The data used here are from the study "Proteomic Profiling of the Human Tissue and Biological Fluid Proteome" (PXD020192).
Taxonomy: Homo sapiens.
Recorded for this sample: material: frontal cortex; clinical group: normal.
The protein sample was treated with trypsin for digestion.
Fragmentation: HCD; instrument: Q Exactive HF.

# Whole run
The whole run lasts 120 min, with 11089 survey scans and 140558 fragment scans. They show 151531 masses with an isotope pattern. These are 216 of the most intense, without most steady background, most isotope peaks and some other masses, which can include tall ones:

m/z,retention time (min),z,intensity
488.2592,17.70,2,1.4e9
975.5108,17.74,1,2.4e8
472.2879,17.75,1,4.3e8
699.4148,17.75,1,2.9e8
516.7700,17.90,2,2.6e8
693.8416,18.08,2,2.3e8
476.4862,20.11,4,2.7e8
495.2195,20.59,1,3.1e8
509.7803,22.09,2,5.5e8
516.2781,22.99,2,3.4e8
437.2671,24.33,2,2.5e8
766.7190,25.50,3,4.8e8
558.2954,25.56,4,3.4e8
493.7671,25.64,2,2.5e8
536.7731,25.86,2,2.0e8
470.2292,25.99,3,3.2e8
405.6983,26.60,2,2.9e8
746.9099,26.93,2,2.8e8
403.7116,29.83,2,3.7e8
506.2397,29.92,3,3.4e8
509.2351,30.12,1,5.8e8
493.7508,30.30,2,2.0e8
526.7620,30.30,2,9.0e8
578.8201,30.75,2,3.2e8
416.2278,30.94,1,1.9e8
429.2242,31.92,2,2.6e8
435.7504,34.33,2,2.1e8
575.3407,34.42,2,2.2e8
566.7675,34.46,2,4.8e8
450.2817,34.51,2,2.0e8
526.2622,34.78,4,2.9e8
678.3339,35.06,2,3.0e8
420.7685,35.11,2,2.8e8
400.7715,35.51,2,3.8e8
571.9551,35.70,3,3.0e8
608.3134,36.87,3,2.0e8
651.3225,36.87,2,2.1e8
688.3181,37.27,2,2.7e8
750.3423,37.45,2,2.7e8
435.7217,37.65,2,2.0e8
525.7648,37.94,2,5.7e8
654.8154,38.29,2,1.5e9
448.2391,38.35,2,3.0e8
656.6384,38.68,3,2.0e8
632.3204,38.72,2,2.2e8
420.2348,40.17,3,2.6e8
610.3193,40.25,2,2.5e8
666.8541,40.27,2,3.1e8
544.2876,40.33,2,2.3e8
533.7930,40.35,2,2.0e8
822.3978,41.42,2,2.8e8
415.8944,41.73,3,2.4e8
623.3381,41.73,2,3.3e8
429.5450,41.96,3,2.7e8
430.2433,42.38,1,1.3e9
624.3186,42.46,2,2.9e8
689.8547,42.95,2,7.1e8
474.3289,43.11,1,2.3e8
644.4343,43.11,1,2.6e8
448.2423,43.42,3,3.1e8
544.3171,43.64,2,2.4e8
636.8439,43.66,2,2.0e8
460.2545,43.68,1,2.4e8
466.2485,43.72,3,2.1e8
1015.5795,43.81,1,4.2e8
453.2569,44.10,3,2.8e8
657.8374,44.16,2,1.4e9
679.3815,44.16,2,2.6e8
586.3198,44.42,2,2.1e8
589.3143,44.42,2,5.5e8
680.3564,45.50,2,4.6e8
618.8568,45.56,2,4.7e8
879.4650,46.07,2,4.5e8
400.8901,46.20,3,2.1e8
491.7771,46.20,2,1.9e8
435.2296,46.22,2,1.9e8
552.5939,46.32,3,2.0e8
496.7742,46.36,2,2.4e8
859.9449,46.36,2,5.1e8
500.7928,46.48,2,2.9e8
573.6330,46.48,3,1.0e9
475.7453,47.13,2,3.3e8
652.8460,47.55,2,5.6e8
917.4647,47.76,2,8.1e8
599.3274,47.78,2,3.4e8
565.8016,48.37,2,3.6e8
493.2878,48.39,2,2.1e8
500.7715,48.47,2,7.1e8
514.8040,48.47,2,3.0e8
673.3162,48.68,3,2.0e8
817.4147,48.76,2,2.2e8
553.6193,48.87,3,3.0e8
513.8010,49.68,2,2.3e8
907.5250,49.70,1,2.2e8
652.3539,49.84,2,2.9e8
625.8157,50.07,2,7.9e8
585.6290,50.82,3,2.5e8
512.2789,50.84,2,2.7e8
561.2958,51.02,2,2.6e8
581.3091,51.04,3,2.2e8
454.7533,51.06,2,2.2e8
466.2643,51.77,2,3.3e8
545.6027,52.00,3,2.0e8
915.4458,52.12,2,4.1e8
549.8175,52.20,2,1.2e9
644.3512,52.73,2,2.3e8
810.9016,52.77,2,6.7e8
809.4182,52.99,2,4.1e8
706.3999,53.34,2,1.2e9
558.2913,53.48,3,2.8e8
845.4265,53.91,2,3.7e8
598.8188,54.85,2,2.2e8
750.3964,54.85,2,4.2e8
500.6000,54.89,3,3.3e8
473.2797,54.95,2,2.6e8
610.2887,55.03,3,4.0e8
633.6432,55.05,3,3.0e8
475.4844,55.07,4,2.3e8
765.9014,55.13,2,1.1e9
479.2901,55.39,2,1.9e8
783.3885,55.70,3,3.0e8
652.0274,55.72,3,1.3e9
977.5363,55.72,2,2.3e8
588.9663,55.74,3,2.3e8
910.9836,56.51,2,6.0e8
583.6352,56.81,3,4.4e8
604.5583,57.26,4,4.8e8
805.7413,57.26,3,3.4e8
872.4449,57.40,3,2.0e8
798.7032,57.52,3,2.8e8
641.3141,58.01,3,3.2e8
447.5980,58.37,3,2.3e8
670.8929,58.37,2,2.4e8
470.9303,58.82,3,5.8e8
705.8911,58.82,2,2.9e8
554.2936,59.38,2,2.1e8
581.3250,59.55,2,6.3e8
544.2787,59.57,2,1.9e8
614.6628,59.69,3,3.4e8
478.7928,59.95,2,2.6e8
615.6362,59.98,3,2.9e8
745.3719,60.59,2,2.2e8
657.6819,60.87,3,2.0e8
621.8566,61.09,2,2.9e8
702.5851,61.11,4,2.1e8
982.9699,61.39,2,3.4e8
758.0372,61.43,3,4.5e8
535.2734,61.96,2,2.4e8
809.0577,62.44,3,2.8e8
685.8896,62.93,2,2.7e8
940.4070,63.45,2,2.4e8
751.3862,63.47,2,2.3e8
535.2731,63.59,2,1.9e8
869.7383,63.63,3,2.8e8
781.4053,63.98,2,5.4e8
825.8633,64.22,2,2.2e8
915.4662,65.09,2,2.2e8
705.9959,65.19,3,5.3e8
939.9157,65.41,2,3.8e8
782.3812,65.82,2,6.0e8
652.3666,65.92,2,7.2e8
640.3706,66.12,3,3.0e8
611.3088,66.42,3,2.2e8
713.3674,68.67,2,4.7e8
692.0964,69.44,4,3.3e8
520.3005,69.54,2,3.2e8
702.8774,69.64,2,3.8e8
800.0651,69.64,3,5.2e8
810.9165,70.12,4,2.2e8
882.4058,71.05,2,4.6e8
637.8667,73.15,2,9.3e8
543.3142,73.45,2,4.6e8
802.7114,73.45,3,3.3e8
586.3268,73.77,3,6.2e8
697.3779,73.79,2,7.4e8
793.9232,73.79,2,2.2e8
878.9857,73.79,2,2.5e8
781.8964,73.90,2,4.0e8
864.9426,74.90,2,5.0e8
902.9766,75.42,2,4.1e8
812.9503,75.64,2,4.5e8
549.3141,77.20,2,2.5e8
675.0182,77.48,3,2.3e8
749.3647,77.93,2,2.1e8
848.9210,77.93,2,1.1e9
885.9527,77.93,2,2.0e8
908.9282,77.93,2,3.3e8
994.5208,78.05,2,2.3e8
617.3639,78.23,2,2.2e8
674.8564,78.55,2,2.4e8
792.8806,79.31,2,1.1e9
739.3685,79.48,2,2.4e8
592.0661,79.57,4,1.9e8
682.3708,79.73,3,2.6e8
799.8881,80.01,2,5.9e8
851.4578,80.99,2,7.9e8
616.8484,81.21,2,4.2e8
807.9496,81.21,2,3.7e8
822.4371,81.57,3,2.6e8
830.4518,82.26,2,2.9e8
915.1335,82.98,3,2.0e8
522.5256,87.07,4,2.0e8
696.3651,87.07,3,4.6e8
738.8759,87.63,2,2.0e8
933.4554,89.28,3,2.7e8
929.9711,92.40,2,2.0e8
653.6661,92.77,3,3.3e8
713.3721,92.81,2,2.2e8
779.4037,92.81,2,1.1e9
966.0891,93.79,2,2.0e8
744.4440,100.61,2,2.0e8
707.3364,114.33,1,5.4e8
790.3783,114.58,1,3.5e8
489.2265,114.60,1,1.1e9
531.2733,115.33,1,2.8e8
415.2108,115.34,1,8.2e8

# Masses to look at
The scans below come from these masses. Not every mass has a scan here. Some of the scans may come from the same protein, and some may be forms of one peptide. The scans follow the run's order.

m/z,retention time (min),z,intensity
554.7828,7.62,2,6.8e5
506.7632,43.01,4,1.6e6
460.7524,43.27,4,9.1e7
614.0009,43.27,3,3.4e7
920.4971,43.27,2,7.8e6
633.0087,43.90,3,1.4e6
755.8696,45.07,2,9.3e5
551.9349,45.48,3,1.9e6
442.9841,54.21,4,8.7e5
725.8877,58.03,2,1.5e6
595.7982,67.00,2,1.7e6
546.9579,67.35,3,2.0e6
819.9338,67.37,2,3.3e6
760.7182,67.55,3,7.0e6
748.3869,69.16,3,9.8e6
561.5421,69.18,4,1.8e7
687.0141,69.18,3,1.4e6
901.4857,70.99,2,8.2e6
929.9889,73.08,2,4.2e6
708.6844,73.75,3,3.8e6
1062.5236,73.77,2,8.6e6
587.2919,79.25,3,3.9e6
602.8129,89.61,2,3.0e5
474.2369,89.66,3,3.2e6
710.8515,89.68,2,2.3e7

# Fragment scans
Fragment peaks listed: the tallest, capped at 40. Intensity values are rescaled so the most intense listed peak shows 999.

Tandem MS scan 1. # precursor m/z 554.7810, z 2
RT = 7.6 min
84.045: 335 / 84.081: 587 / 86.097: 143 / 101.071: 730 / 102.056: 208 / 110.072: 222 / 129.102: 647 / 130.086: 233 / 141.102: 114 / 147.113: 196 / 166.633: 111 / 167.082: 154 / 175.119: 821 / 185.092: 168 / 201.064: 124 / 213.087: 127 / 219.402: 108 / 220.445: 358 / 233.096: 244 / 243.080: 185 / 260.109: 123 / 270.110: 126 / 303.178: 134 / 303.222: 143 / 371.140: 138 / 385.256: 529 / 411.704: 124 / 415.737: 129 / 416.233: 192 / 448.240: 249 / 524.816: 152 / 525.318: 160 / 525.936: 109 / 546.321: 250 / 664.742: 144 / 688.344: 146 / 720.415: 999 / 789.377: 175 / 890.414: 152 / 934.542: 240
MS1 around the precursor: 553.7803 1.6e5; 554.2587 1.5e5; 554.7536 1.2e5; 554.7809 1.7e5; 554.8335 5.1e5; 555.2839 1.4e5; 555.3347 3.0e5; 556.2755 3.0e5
Assignment: no reliable match

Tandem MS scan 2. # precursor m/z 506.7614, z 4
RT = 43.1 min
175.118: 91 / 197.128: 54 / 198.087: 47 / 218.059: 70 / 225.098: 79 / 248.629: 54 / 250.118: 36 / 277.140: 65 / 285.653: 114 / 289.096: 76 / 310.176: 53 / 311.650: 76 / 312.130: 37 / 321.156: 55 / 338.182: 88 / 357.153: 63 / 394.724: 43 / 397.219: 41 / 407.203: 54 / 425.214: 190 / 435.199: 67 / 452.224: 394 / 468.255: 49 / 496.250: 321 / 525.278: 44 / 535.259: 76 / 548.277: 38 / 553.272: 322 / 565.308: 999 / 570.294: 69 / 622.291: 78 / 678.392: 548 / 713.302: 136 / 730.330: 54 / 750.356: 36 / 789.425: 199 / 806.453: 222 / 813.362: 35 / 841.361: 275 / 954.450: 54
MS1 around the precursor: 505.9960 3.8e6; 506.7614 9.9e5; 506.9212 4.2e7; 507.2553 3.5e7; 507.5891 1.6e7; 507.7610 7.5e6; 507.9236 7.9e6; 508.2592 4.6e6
Assignment: ARSYGSLVQSAC(cam)SPVRER picked at isotope +1, 0.70
Annotation: 175.118 y1; 311.650 b6^2; 452.224 y7^2; 525.278 b10^2; 535.259 b5; 622.291 b6

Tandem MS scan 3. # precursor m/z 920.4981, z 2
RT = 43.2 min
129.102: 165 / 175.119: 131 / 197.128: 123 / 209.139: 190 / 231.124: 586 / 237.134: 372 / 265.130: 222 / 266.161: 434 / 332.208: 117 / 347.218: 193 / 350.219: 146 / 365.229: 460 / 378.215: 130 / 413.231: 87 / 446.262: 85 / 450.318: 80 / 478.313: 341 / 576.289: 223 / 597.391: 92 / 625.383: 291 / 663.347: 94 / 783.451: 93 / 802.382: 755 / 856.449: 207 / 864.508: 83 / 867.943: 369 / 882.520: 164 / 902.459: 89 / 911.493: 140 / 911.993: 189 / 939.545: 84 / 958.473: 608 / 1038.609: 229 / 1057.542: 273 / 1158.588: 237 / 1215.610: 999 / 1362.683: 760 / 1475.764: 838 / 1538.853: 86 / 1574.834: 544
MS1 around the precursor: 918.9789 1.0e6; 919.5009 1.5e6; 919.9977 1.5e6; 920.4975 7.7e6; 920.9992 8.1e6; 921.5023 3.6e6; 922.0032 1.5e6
Assignment: KHVLFGTVGVPEHTYR, 0.99
Annotation: 175.119 y1; 197.128 internal-VP; 209.139 internal-HV-CO; 237.134 internal-HV; 266.161 b2; 347.218 b3-H2O; 350.219 internal-HVL; 365.229 b3; 450.318 a4; 478.313 b4; 576.289 y4; 597.391 a5; 625.383 b5; 783.451 b7; 802.382 y6; 856.449 y15^2; 864.508 b8-H2O; 882.520 b8; 911.493 parent-H2O^2; 911.993 parent-H2O^2+i; 939.545 b9; 958.473 y8; 1038.609 b10; 1057.542 y9; 1158.588 y10; 1215.610 y11; 1362.683 y12; 1475.764 y13; 1574.834 y14

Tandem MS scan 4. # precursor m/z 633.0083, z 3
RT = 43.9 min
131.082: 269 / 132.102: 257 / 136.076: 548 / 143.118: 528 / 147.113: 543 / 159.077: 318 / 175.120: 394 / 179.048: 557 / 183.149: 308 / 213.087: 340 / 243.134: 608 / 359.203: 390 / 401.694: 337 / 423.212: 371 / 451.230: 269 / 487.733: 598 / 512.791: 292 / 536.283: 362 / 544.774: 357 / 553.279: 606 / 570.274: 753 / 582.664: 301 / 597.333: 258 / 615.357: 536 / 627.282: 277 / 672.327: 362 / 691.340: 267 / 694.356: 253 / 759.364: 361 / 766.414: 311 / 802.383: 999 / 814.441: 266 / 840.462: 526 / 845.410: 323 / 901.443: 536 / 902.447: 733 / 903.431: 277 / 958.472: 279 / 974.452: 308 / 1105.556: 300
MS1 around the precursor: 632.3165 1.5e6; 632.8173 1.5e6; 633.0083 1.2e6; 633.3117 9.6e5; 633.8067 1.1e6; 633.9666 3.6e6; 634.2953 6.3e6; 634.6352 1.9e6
Assignment: KH(cam)VLFGTVGVPEHTYR, 0.15; or K(cam)HVLFGTVGVPEHTYR, 0.10; or (cam)-KHVLFGTVGVPEHTYR, 0.05
These differ only in where the modification sits.
Annotation, taking the likeliest candidate: 136.076 immonium Y; 175.120 y1; 401.694 y6^2; 451.230 y7^2; 802.383 y6; 840.462 b7; 901.443 y7; 958.472 y8

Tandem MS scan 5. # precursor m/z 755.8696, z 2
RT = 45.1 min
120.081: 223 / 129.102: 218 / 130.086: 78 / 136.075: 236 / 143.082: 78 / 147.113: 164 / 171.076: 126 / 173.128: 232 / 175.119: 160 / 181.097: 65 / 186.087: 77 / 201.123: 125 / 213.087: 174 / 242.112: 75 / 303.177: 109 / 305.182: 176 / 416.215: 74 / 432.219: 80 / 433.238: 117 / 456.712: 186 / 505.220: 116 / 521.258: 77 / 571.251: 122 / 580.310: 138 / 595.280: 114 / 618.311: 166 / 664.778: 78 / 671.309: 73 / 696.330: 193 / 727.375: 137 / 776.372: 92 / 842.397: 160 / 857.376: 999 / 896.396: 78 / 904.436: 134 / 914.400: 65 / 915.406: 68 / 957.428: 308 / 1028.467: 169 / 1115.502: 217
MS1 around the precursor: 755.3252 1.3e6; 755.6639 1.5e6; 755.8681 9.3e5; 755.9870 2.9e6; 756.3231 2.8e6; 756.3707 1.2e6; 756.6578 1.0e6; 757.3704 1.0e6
Assignment: SYGSLVQSAC(cam)SPVR, 0.90
Annotation: 136.075 immonium Y; 175.119 y1; 618.311 y5; 776.372 y7; 904.436 y8

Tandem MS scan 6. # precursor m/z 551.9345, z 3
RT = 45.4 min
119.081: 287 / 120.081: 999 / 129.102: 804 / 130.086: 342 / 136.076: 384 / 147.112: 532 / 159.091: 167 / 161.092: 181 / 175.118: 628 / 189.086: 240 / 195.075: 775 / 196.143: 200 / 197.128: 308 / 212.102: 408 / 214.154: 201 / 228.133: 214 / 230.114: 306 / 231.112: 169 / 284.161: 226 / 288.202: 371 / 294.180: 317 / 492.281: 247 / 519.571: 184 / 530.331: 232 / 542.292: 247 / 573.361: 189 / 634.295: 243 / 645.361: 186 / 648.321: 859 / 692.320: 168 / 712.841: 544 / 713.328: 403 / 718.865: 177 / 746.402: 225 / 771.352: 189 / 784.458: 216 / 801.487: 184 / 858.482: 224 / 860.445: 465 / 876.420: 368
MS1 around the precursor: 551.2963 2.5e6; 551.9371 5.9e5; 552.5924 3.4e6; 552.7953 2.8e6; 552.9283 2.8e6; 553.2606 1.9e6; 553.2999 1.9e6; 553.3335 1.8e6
Assignment: TQEPFREELAYDR, 0.90
Annotation: 120.081 immonium F; 136.076 immonium Y; 175.118 y1; 212.102 b2-H2O; 230.114 b2; 648.321 y10^2; 712.841 y11^2

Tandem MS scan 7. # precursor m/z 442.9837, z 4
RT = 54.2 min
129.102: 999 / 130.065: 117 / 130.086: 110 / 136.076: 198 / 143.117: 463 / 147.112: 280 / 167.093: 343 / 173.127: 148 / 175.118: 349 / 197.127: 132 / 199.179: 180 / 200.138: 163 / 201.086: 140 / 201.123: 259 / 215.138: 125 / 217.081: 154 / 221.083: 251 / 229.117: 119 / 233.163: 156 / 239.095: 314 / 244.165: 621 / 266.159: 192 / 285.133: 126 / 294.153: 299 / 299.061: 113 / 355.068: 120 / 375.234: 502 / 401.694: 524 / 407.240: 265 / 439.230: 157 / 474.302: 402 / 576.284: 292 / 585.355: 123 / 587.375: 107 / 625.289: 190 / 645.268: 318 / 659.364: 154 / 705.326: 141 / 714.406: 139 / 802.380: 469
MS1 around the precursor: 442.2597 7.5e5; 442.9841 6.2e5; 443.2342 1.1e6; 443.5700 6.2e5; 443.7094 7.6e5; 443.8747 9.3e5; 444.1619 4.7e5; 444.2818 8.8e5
Against scan 3, the neutral mass is about 71.08 Da lighter. The peaks in common include that scan's y1, y4 and y6. Moved by the same mass: that scan's b3 to 294.153 (b2 here), b4 to 407.240 (b3 here).
Assignment: (cam)-HVLFGTVGVPEHTYR, 0.60; or H(cam)VLFGTVGVPEHTYR, 0.10
These differ only in where the modification sits.
Annotation, taking the likeliest candidate: 136.076 immonium Y; 167.093 a1; 175.118 y1; 266.159 a2; 294.153 b2; 401.694 y6^2; 407.240 b3; 439.230 y3; 576.284 y4; 705.326 y5; 802.380 y6

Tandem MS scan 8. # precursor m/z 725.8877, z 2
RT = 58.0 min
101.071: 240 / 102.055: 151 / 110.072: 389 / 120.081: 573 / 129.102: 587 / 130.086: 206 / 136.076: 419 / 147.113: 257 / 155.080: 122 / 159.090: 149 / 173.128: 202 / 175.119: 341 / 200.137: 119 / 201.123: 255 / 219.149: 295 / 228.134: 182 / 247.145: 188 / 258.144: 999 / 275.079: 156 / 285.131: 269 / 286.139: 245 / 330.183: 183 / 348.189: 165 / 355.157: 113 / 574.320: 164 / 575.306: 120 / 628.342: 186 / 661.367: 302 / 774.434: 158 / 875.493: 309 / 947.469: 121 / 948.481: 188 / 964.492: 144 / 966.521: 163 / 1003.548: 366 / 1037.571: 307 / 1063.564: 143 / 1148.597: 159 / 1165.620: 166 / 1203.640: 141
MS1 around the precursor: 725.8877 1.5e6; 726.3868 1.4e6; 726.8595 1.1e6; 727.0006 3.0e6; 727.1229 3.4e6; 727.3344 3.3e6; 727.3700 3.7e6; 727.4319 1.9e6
Assignment: D(cam)LQANVEHLVQK, 0.15; or (cam)-DLQANVEHLVQK, 0.15
These differ only in where the modification sits.
Annotation, taking the likeliest candidate: 101.071 immonium Q; 102.055 immonium E; 110.072 immonium H; 129.102 y1-H2O; 130.086 y1-NH3; 147.113 y1; 258.144 a2; 286.139 b2; 1037.571 y9; 1148.597 y10-NH3; 1165.620 y10

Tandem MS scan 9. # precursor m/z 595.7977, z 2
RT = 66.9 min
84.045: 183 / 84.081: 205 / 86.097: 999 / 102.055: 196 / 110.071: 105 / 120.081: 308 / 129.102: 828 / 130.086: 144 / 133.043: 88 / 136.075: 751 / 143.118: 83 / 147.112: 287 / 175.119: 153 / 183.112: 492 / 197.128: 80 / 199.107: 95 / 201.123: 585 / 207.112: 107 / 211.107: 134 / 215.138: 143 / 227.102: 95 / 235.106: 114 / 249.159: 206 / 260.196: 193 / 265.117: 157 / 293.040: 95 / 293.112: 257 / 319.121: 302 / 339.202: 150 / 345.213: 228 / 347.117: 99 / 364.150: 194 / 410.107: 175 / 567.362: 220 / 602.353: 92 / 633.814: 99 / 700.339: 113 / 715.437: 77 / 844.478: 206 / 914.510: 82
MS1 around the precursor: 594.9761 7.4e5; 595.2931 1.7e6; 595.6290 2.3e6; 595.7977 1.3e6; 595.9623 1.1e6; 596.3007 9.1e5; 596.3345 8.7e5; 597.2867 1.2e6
Assignment: C(cam)WEIIDNIK, 0.99
Annotation: 84.045 immonium E-H2O; 84.081 immonium K-NH3; 86.097 immonium L/I; 102.055 immonium E; 129.102 y1-H2O; 130.086 y1-NH3; 133.043 a1; 147.112 y1; 260.196 y2; 319.121 a2; 347.117 b2; 602.353 y5; 715.437 y6; 844.478 y7

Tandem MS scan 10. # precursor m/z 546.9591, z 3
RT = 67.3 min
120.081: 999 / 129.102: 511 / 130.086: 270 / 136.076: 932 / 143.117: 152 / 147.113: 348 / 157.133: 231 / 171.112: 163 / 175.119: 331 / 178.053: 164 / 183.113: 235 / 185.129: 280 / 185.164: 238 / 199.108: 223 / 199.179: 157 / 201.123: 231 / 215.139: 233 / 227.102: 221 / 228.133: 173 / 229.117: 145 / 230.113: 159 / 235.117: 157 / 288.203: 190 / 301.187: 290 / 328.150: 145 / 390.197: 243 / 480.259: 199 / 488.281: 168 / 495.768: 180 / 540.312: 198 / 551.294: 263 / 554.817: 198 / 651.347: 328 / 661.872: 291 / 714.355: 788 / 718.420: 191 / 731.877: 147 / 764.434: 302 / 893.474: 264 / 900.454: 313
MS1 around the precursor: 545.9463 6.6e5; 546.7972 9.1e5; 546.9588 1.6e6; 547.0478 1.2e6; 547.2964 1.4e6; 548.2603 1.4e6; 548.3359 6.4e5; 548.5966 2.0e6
Assignment: LAAAAAAAQSVYAFSAR, 0.90
Annotation: 120.081 immonium F; 136.076 immonium Y; 157.133 a2; 175.119 y1; 185.129 b2; 480.259 y4; 540.312 b7; 551.294 y5; 714.355 y6; 900.454 y8

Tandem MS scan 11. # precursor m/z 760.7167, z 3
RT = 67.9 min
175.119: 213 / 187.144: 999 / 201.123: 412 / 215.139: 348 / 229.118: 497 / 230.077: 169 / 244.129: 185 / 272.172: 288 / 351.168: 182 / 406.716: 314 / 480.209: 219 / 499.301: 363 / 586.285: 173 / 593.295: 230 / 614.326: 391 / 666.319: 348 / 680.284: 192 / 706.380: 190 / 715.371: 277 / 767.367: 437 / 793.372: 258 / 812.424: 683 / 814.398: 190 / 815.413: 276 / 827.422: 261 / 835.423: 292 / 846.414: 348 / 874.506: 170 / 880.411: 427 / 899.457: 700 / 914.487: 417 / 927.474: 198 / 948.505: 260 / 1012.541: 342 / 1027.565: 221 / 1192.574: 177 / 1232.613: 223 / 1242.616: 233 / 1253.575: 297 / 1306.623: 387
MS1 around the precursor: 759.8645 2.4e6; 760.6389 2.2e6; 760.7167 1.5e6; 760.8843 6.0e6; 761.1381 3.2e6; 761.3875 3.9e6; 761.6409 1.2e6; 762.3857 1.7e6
Assignment: RGITNLC(cam)VIGGDGSLTGADTFR, 0.90
Annotation: 175.119 y1; 666.319 y6; 767.367 y7; 815.413 b7; 827.422 b17-H2O^2; 914.487 b8; 1027.565 b9; 1253.575 y13

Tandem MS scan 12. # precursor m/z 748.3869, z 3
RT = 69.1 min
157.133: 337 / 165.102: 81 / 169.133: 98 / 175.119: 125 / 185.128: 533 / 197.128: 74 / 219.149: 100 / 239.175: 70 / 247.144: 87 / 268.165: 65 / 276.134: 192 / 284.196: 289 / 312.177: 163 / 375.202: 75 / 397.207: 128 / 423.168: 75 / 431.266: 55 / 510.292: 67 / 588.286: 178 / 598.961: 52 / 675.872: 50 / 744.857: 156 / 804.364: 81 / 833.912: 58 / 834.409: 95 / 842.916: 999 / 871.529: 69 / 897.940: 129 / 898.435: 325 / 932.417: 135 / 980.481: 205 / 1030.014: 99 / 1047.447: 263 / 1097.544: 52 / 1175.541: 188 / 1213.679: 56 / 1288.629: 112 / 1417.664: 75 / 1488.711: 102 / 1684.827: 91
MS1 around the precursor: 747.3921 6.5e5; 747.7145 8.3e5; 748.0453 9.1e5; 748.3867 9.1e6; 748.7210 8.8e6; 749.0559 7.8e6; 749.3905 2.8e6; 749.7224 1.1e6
Assignment: ALVFQPVAELKDQTDFEHR, 0.99
Annotation: 157.133 a2; 169.133 internal-PV-CO; 175.119 y1; 185.128 b2; 197.128 internal-PV; 219.149 internal-VF-CO; 247.144 internal-VF; 268.165 internal-PVA; 276.134 internal-FQ; 284.196 b3; 312.177 y2; 375.202 internal-VFQ; 397.207 internal-PVAE; 431.266 b4; 510.292 internal-PVAEL; 588.286 y4; 744.857 y12^2; 804.364 y6; 833.912 y14-H2O^2; 834.409 y14-NH3^2; 842.916 y14^2; 897.940 y15-H2O^2; 898.435 y15-NH3^2; 932.417 y7; 980.481 y16^2; 1030.014 y17^2; 1047.447 y8; 1175.541 y9; 1288.629 y10; 1417.664 y11; 1488.711 y12; 1684.827 y14

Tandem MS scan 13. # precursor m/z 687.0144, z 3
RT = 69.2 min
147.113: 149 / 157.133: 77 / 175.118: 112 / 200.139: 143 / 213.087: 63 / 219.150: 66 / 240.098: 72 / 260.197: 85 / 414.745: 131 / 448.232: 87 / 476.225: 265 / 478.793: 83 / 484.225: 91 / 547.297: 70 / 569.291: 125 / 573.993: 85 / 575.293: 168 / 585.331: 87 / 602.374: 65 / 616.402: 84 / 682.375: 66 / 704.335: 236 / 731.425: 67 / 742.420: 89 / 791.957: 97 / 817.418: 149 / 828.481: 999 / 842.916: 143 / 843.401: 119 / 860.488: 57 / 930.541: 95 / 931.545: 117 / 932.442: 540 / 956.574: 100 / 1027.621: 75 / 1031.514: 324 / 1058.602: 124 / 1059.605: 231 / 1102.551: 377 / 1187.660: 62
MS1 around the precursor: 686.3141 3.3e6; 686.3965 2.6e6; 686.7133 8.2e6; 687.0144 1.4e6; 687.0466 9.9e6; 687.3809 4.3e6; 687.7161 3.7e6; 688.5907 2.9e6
Assignment: VFQPVAELKDQTDFEHR, 0.50
Annotation: 175.118 y1; 219.150 a2; 842.916 y14^2

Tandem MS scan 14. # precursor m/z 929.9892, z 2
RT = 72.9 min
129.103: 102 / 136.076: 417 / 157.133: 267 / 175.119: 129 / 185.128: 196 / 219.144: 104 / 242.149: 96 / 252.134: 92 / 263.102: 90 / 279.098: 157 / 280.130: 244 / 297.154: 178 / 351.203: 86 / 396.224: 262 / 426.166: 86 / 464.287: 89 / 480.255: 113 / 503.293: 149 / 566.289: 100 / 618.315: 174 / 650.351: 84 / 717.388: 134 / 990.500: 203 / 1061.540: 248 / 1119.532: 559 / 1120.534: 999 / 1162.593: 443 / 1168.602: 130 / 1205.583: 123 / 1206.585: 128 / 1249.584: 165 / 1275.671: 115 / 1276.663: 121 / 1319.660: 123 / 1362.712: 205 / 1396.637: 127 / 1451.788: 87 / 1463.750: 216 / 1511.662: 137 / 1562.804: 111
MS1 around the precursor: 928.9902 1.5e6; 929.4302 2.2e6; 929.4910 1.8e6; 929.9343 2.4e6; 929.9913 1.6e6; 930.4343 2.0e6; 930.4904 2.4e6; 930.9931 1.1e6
Assignment: GQ(-nh3)KVTSLTAC(cam)LVDQSLR, 0.60
Annotation: 175.119 y1; 280.130 b3-NH3; 297.154 b3; 396.224 b4; 503.293 y4; 566.289 b6-H2O; 618.315 y5; 717.388 y6; 990.500 y8; 1061.540 y9; 1162.593 y10; 1275.671 y11; 1276.663 y11+i; 1362.712 y12; 1463.750 y13

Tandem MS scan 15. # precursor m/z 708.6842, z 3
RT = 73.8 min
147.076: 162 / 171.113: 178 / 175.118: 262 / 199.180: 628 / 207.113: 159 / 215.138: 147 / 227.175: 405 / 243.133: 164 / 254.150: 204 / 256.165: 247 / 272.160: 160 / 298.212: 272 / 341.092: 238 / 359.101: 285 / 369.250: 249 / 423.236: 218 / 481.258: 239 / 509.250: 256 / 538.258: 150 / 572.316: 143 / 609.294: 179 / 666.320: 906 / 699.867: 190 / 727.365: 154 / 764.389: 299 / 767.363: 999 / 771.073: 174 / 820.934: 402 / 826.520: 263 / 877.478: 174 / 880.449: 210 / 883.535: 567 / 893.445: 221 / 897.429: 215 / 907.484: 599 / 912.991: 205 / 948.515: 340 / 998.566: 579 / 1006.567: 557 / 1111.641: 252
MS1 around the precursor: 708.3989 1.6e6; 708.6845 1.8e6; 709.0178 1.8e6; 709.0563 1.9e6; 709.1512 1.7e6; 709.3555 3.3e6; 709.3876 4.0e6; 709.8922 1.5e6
Against scan 11, the neutral mass is about 156.10 Da lighter. Recurring here: scan 11's y1, y6 and y7.
Assignment: GITNLC(cam)VIGGDGSLTGADTFR, 0.90
Annotation: 171.113 b2; 175.118 y1; 254.150 b3-H2O; 272.160 b3; 423.236 y3; 538.258 y4; 609.294 y5; 666.320 y6; 767.363 y7; 880.449 y8
Probably co-isolated: SPPTSASVSTVIDGPTQILVR/3 at m/z 709.06, with 727.365 b8; 883.535 y8; 998.566 y9; 1111.641 y10

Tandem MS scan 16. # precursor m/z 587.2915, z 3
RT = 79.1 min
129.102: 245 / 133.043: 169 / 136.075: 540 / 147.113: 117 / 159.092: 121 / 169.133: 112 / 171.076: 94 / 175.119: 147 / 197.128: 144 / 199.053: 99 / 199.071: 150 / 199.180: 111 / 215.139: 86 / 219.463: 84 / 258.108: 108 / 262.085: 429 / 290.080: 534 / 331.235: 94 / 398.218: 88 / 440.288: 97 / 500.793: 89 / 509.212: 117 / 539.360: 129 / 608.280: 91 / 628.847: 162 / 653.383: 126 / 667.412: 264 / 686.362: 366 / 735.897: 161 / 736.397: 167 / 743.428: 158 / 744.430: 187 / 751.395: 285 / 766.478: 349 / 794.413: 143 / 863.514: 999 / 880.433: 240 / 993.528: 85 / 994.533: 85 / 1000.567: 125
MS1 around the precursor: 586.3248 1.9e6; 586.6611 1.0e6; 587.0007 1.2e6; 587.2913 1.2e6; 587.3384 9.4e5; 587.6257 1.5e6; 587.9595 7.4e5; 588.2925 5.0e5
Assignment: C(cam)EVN(deam)GAGAHPLFAFLR, 0.90
Annotation: 133.043 a1; 175.119 y1; 262.085 a2; 290.080 b2; 500.793 y8^2; 628.847 y12^2; 653.383 y5; 686.362 y13^2; 735.897 y14^2; 736.397 y14^2+i; 863.514 y7; 880.433 parent^2; 1000.567 y8

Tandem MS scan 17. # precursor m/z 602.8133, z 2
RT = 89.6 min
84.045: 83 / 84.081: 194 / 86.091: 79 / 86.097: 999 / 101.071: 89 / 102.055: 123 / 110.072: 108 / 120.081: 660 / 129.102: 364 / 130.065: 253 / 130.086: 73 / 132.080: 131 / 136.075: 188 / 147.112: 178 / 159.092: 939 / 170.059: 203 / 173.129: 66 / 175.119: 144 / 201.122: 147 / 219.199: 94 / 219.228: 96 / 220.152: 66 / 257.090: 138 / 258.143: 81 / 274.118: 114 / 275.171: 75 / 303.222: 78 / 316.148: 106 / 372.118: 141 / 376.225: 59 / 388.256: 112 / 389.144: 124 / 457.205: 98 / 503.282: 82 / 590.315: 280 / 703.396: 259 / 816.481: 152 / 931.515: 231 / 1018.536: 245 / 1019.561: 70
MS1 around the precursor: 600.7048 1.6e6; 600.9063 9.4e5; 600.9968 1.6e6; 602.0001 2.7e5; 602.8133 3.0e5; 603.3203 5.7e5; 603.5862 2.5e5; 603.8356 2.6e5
Assignment: WSDLLSDLQK, 0.99
Annotation: 84.045 immonium Q-NH3; 84.081 immonium K-NH3; 86.097 immonium L/I; 101.071 immonium Q; 129.102 y1-H2O; 130.086 y1-NH3; 147.112 y1; 159.092 immonium W; 173.129 internal-LS-CO; 201.122 internal-LS; 258.143 y2-NH3; 274.118 b2; 275.171 y2; 316.148 internal-SDL; 388.256 y3; 389.144 b3; 503.282 y4; 590.315 y5; 703.396 y6; 816.481 y7; 931.515 y8; 1018.536 y9

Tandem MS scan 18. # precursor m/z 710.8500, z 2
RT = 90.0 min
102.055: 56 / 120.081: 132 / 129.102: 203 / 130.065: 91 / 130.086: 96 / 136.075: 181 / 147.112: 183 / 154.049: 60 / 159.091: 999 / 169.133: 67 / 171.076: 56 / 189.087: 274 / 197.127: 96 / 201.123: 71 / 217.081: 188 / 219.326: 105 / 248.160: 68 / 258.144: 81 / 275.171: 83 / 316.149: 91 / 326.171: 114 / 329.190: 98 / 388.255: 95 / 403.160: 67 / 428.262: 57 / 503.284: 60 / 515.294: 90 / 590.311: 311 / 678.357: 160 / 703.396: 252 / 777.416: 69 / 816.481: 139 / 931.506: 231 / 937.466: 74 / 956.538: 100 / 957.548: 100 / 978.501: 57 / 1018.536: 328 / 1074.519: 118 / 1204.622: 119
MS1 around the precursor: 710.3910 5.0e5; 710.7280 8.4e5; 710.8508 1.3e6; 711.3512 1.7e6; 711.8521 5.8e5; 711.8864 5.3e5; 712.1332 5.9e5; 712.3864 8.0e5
Against scan 17, the neutral mass is about 216.07 Da heavier. The peaks in common include that scan's y2, y3, y4, y5, y6, y7, y8 and y9.
Assignment: SEWSDLLSDLQK, 0.99
Annotation: 102.055 immonium E; 129.102 y1-H2O; 130.086 y1-NH3; 147.112 y1; 159.091 immonium W; 189.087 a2; 201.123 internal-LS; 217.081 b2; 258.144 y2-NH3; 275.171 y2; 316.149 internal-SDL; 388.255 y3; 403.160 b3; 503.284 y4; 590.311 y5; 703.396 y6; 816.481 y7; 931.506 y8; 1018.536 y9; 1204.622 y10
Probably co-isolated: DLEKPFLLPVEAVYSVPGR/3 at m/z 710.39, with 329.190 y3; 428.262 y4; 515.294 y5; 678.357 y6; 956.538 b8

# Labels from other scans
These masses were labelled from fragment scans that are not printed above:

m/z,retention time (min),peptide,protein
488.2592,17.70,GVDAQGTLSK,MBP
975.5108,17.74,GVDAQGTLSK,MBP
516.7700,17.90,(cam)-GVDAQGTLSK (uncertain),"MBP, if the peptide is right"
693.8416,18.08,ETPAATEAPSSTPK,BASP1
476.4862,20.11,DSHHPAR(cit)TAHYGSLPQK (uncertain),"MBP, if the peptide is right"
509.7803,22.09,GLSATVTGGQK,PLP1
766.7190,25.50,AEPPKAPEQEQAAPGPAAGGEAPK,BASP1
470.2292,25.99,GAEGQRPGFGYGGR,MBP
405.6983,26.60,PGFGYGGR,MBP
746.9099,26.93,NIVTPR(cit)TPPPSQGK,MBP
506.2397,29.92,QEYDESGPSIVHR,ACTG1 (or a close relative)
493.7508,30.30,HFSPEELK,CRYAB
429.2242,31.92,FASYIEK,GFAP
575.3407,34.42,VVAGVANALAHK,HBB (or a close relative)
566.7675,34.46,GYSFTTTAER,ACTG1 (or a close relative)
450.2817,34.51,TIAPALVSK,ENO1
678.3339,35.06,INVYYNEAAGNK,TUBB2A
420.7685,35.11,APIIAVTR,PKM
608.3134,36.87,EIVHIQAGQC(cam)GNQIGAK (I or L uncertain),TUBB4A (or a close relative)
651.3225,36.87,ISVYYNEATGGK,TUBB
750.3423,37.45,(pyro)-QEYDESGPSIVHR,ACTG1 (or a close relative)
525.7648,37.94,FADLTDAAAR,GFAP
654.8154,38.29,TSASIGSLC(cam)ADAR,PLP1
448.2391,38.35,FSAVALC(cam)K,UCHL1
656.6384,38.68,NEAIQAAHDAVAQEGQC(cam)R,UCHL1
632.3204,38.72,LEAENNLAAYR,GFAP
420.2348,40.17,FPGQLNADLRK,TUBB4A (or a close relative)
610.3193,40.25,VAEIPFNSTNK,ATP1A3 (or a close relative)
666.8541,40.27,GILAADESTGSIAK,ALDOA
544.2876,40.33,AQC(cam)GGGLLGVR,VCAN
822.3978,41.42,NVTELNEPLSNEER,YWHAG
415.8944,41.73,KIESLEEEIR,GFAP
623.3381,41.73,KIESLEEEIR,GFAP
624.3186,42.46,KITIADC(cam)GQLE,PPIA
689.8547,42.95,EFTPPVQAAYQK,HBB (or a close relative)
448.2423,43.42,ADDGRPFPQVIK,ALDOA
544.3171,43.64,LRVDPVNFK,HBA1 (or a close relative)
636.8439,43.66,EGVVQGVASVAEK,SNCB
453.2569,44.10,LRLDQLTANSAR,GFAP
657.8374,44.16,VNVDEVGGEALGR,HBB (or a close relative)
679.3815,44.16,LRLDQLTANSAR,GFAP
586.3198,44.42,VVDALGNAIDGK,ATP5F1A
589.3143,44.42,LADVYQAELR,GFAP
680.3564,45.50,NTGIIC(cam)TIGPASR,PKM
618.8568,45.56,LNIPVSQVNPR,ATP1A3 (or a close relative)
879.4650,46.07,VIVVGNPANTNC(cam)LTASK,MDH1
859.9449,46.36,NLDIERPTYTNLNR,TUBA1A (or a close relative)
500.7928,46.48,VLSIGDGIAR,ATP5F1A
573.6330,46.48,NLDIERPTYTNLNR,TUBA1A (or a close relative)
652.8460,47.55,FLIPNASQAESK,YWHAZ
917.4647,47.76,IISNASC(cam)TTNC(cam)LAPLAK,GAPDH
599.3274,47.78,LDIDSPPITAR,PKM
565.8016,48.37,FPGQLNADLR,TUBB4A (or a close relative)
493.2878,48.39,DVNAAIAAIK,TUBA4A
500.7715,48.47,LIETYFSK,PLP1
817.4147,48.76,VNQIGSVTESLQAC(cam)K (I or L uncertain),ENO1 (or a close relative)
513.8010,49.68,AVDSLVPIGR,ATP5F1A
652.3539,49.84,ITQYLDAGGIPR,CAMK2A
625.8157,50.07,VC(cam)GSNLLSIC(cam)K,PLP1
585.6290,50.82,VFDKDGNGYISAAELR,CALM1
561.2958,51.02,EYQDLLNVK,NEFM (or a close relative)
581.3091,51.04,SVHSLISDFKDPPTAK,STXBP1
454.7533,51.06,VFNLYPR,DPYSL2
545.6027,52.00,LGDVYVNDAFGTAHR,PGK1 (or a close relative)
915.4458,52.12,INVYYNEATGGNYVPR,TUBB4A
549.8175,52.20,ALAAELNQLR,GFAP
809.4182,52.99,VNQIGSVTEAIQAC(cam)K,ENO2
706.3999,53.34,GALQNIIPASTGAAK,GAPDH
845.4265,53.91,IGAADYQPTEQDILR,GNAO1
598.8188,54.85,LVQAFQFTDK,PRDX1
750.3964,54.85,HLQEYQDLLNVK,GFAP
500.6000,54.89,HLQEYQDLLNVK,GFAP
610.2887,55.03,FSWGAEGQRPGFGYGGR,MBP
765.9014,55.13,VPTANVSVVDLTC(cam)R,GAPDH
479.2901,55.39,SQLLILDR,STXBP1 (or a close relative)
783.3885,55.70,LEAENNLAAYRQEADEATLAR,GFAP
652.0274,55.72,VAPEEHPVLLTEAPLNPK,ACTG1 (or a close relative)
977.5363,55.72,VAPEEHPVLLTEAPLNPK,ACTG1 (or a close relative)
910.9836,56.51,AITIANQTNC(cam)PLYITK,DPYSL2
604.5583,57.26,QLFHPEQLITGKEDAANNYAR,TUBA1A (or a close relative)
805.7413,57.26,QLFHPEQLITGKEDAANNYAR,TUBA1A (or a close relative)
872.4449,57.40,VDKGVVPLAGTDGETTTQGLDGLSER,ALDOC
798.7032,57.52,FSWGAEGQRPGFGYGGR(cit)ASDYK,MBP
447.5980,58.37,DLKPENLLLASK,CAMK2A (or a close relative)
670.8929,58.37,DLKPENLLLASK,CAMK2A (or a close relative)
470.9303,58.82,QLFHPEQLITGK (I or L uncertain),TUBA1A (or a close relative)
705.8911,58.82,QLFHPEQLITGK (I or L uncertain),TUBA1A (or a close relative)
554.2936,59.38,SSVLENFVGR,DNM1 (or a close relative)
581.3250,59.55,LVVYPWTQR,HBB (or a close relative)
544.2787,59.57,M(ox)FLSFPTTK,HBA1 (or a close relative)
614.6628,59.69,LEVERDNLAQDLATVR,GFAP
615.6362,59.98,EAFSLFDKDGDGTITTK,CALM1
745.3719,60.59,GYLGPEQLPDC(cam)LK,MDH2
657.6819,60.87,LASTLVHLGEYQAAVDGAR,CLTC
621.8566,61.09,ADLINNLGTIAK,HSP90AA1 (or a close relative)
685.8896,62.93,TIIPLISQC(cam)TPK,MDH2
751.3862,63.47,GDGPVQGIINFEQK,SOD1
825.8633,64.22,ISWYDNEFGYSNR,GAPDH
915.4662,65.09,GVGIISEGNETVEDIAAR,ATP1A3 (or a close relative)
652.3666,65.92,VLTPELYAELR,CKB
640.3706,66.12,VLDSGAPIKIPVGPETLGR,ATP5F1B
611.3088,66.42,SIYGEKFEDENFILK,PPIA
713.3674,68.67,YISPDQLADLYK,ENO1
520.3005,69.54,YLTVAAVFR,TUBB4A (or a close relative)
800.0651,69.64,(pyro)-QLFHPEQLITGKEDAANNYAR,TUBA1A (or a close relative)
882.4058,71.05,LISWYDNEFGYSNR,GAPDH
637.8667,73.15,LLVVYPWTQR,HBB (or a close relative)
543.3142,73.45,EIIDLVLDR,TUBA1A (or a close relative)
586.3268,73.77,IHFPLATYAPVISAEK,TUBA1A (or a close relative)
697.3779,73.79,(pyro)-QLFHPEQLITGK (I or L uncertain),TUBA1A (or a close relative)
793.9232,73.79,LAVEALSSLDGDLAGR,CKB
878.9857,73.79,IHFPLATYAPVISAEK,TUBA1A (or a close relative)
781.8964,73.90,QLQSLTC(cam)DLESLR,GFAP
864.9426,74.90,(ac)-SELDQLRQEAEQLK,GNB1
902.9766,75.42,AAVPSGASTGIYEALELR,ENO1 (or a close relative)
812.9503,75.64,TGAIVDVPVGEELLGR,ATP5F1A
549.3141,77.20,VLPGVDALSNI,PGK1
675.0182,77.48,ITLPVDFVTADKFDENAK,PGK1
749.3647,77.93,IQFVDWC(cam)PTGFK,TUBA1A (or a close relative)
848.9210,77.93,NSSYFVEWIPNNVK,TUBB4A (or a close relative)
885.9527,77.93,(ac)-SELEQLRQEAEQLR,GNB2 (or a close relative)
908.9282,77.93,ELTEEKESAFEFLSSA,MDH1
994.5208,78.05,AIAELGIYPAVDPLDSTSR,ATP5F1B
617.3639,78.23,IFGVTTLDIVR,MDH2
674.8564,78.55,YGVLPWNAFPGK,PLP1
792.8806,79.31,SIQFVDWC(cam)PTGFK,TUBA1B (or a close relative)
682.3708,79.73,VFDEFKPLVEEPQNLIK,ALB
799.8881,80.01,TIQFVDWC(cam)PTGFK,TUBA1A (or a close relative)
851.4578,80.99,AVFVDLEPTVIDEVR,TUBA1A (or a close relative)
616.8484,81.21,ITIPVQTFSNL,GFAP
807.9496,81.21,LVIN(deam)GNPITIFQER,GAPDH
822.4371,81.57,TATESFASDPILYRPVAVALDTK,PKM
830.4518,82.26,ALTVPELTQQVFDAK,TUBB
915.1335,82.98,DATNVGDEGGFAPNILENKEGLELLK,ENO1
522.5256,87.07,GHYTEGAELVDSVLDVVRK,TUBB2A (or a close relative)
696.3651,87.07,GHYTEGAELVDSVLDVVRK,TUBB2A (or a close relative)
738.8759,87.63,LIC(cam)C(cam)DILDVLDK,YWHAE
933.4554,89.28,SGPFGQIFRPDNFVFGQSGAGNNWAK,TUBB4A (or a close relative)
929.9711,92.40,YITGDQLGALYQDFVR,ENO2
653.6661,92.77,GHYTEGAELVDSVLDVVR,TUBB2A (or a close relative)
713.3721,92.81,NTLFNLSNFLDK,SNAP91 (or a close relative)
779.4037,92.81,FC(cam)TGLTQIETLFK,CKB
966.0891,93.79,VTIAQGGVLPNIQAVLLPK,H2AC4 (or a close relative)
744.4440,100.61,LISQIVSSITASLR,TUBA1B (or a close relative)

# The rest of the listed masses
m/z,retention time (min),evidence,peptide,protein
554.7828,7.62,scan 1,not assigned,-
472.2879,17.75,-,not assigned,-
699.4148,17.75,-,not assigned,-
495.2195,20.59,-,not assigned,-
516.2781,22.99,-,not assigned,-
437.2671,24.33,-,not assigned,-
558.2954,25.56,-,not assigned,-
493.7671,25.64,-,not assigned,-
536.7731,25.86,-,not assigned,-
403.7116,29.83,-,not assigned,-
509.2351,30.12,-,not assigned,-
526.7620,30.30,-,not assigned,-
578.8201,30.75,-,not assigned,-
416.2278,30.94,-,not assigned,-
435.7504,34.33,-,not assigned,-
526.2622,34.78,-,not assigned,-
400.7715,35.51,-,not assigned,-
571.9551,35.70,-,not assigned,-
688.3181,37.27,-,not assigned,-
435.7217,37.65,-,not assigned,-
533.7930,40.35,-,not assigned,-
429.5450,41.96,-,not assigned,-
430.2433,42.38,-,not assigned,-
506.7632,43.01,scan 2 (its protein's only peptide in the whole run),ARSYGSLVQSAC(cam)SPVRER picked at isotope +1 (uncertain),"LYSMD1, if the peptide is right (rests on one peptide)"
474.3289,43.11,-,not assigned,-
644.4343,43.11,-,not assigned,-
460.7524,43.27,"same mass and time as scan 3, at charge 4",KHVLFGTVGVPEHTYR,THY1
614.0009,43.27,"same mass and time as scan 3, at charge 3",KHVLFGTVGVPEHTYR,THY1
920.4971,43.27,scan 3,KHVLFGTVGVPEHTYR,THY1
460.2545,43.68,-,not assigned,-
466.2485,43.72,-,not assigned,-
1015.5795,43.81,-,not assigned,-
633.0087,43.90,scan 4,KH(cam)VLFGTVGVPEHTYR (only a guess),"THY1, if the peptide is right"
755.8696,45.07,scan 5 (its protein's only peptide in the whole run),SYGSLVQSAC(cam)SPVR,LYSMD1 (rests on one peptide)
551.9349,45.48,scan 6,TQEPFREELAYDR,MLC1
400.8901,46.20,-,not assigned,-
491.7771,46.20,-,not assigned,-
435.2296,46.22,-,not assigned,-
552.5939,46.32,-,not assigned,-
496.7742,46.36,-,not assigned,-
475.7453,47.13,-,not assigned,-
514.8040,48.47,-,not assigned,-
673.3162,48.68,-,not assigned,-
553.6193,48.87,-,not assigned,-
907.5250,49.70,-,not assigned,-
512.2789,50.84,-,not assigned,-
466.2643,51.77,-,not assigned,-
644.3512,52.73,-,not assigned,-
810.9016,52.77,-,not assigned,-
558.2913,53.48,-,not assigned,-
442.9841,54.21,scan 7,(cam)-HVLFGTVGVPEHTYR (uncertain),"THY1, if the peptide is right"
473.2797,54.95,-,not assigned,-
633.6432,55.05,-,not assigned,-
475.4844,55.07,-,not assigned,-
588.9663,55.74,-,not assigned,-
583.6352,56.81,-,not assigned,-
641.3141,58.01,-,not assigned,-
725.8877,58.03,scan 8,D(cam)LQANVEHLVQK (only a guess),"PFKM, if the peptide is right"
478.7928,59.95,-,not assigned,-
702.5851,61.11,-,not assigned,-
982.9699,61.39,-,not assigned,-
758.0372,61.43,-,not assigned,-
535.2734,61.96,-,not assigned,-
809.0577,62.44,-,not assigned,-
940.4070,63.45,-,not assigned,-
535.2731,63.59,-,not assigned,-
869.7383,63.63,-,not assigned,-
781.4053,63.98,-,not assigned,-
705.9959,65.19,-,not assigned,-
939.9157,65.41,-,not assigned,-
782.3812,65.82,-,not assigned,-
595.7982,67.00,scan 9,C(cam)WEIIDNIK,FSD1L
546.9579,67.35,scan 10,LAAAAAAAQSVYAFSAR,GPX1
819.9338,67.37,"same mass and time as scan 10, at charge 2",LAAAAAAAQSVYAFSAR,GPX1
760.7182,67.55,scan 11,RGITNLC(cam)VIGGDGSLTGADTFR,PFKM
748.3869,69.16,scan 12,ALVFQPVAELKDQTDFEHR,PFKM
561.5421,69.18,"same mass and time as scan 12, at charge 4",ALVFQPVAELKDQTDFEHR,PFKM
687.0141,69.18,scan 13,VFQPVAELKDQTDFEHR (only a guess),"PFKM, if the peptide is right"
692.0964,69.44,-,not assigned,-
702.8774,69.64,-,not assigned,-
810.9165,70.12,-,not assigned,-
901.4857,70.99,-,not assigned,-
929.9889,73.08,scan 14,GQ(-nh3)KVTSLTAC(cam)LVDQSLR (uncertain),"THY1, if the peptide is right"
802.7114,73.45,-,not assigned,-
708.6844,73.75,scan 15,GITNLC(cam)VIGGDGSLTGADTFR,PFKM
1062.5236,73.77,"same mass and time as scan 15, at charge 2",GITNLC(cam)VIGGDGSLTGADTFR,PFKM
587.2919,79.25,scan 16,C(cam)EVN(deam)GAGAHPLFAFLR,GPX1
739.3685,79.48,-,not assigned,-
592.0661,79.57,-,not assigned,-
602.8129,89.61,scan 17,WSDLLSDLQK,PFKM
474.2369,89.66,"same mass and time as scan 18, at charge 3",SEWSDLLSDLQK,PFKM
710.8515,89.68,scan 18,SEWSDLLSDLQK,PFKM
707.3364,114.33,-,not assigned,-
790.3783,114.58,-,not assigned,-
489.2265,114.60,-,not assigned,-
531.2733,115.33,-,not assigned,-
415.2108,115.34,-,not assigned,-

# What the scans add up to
- Scans 10 and 16: 2 peptides of Glutathione peroxidase 1 (GPX1, P07203). These scans cover residues 6-22 and 115-130 of its 203 residues.
- Scans 11, 12, 15, 17 and 18: 5 peptides of ATP-dependent 6-phosphofructokinase, muscle type (PFKM, P08237). These scans cover residues 108-141 and 717-735 of its 780 residues. Scans 8 and 13 may belong here too.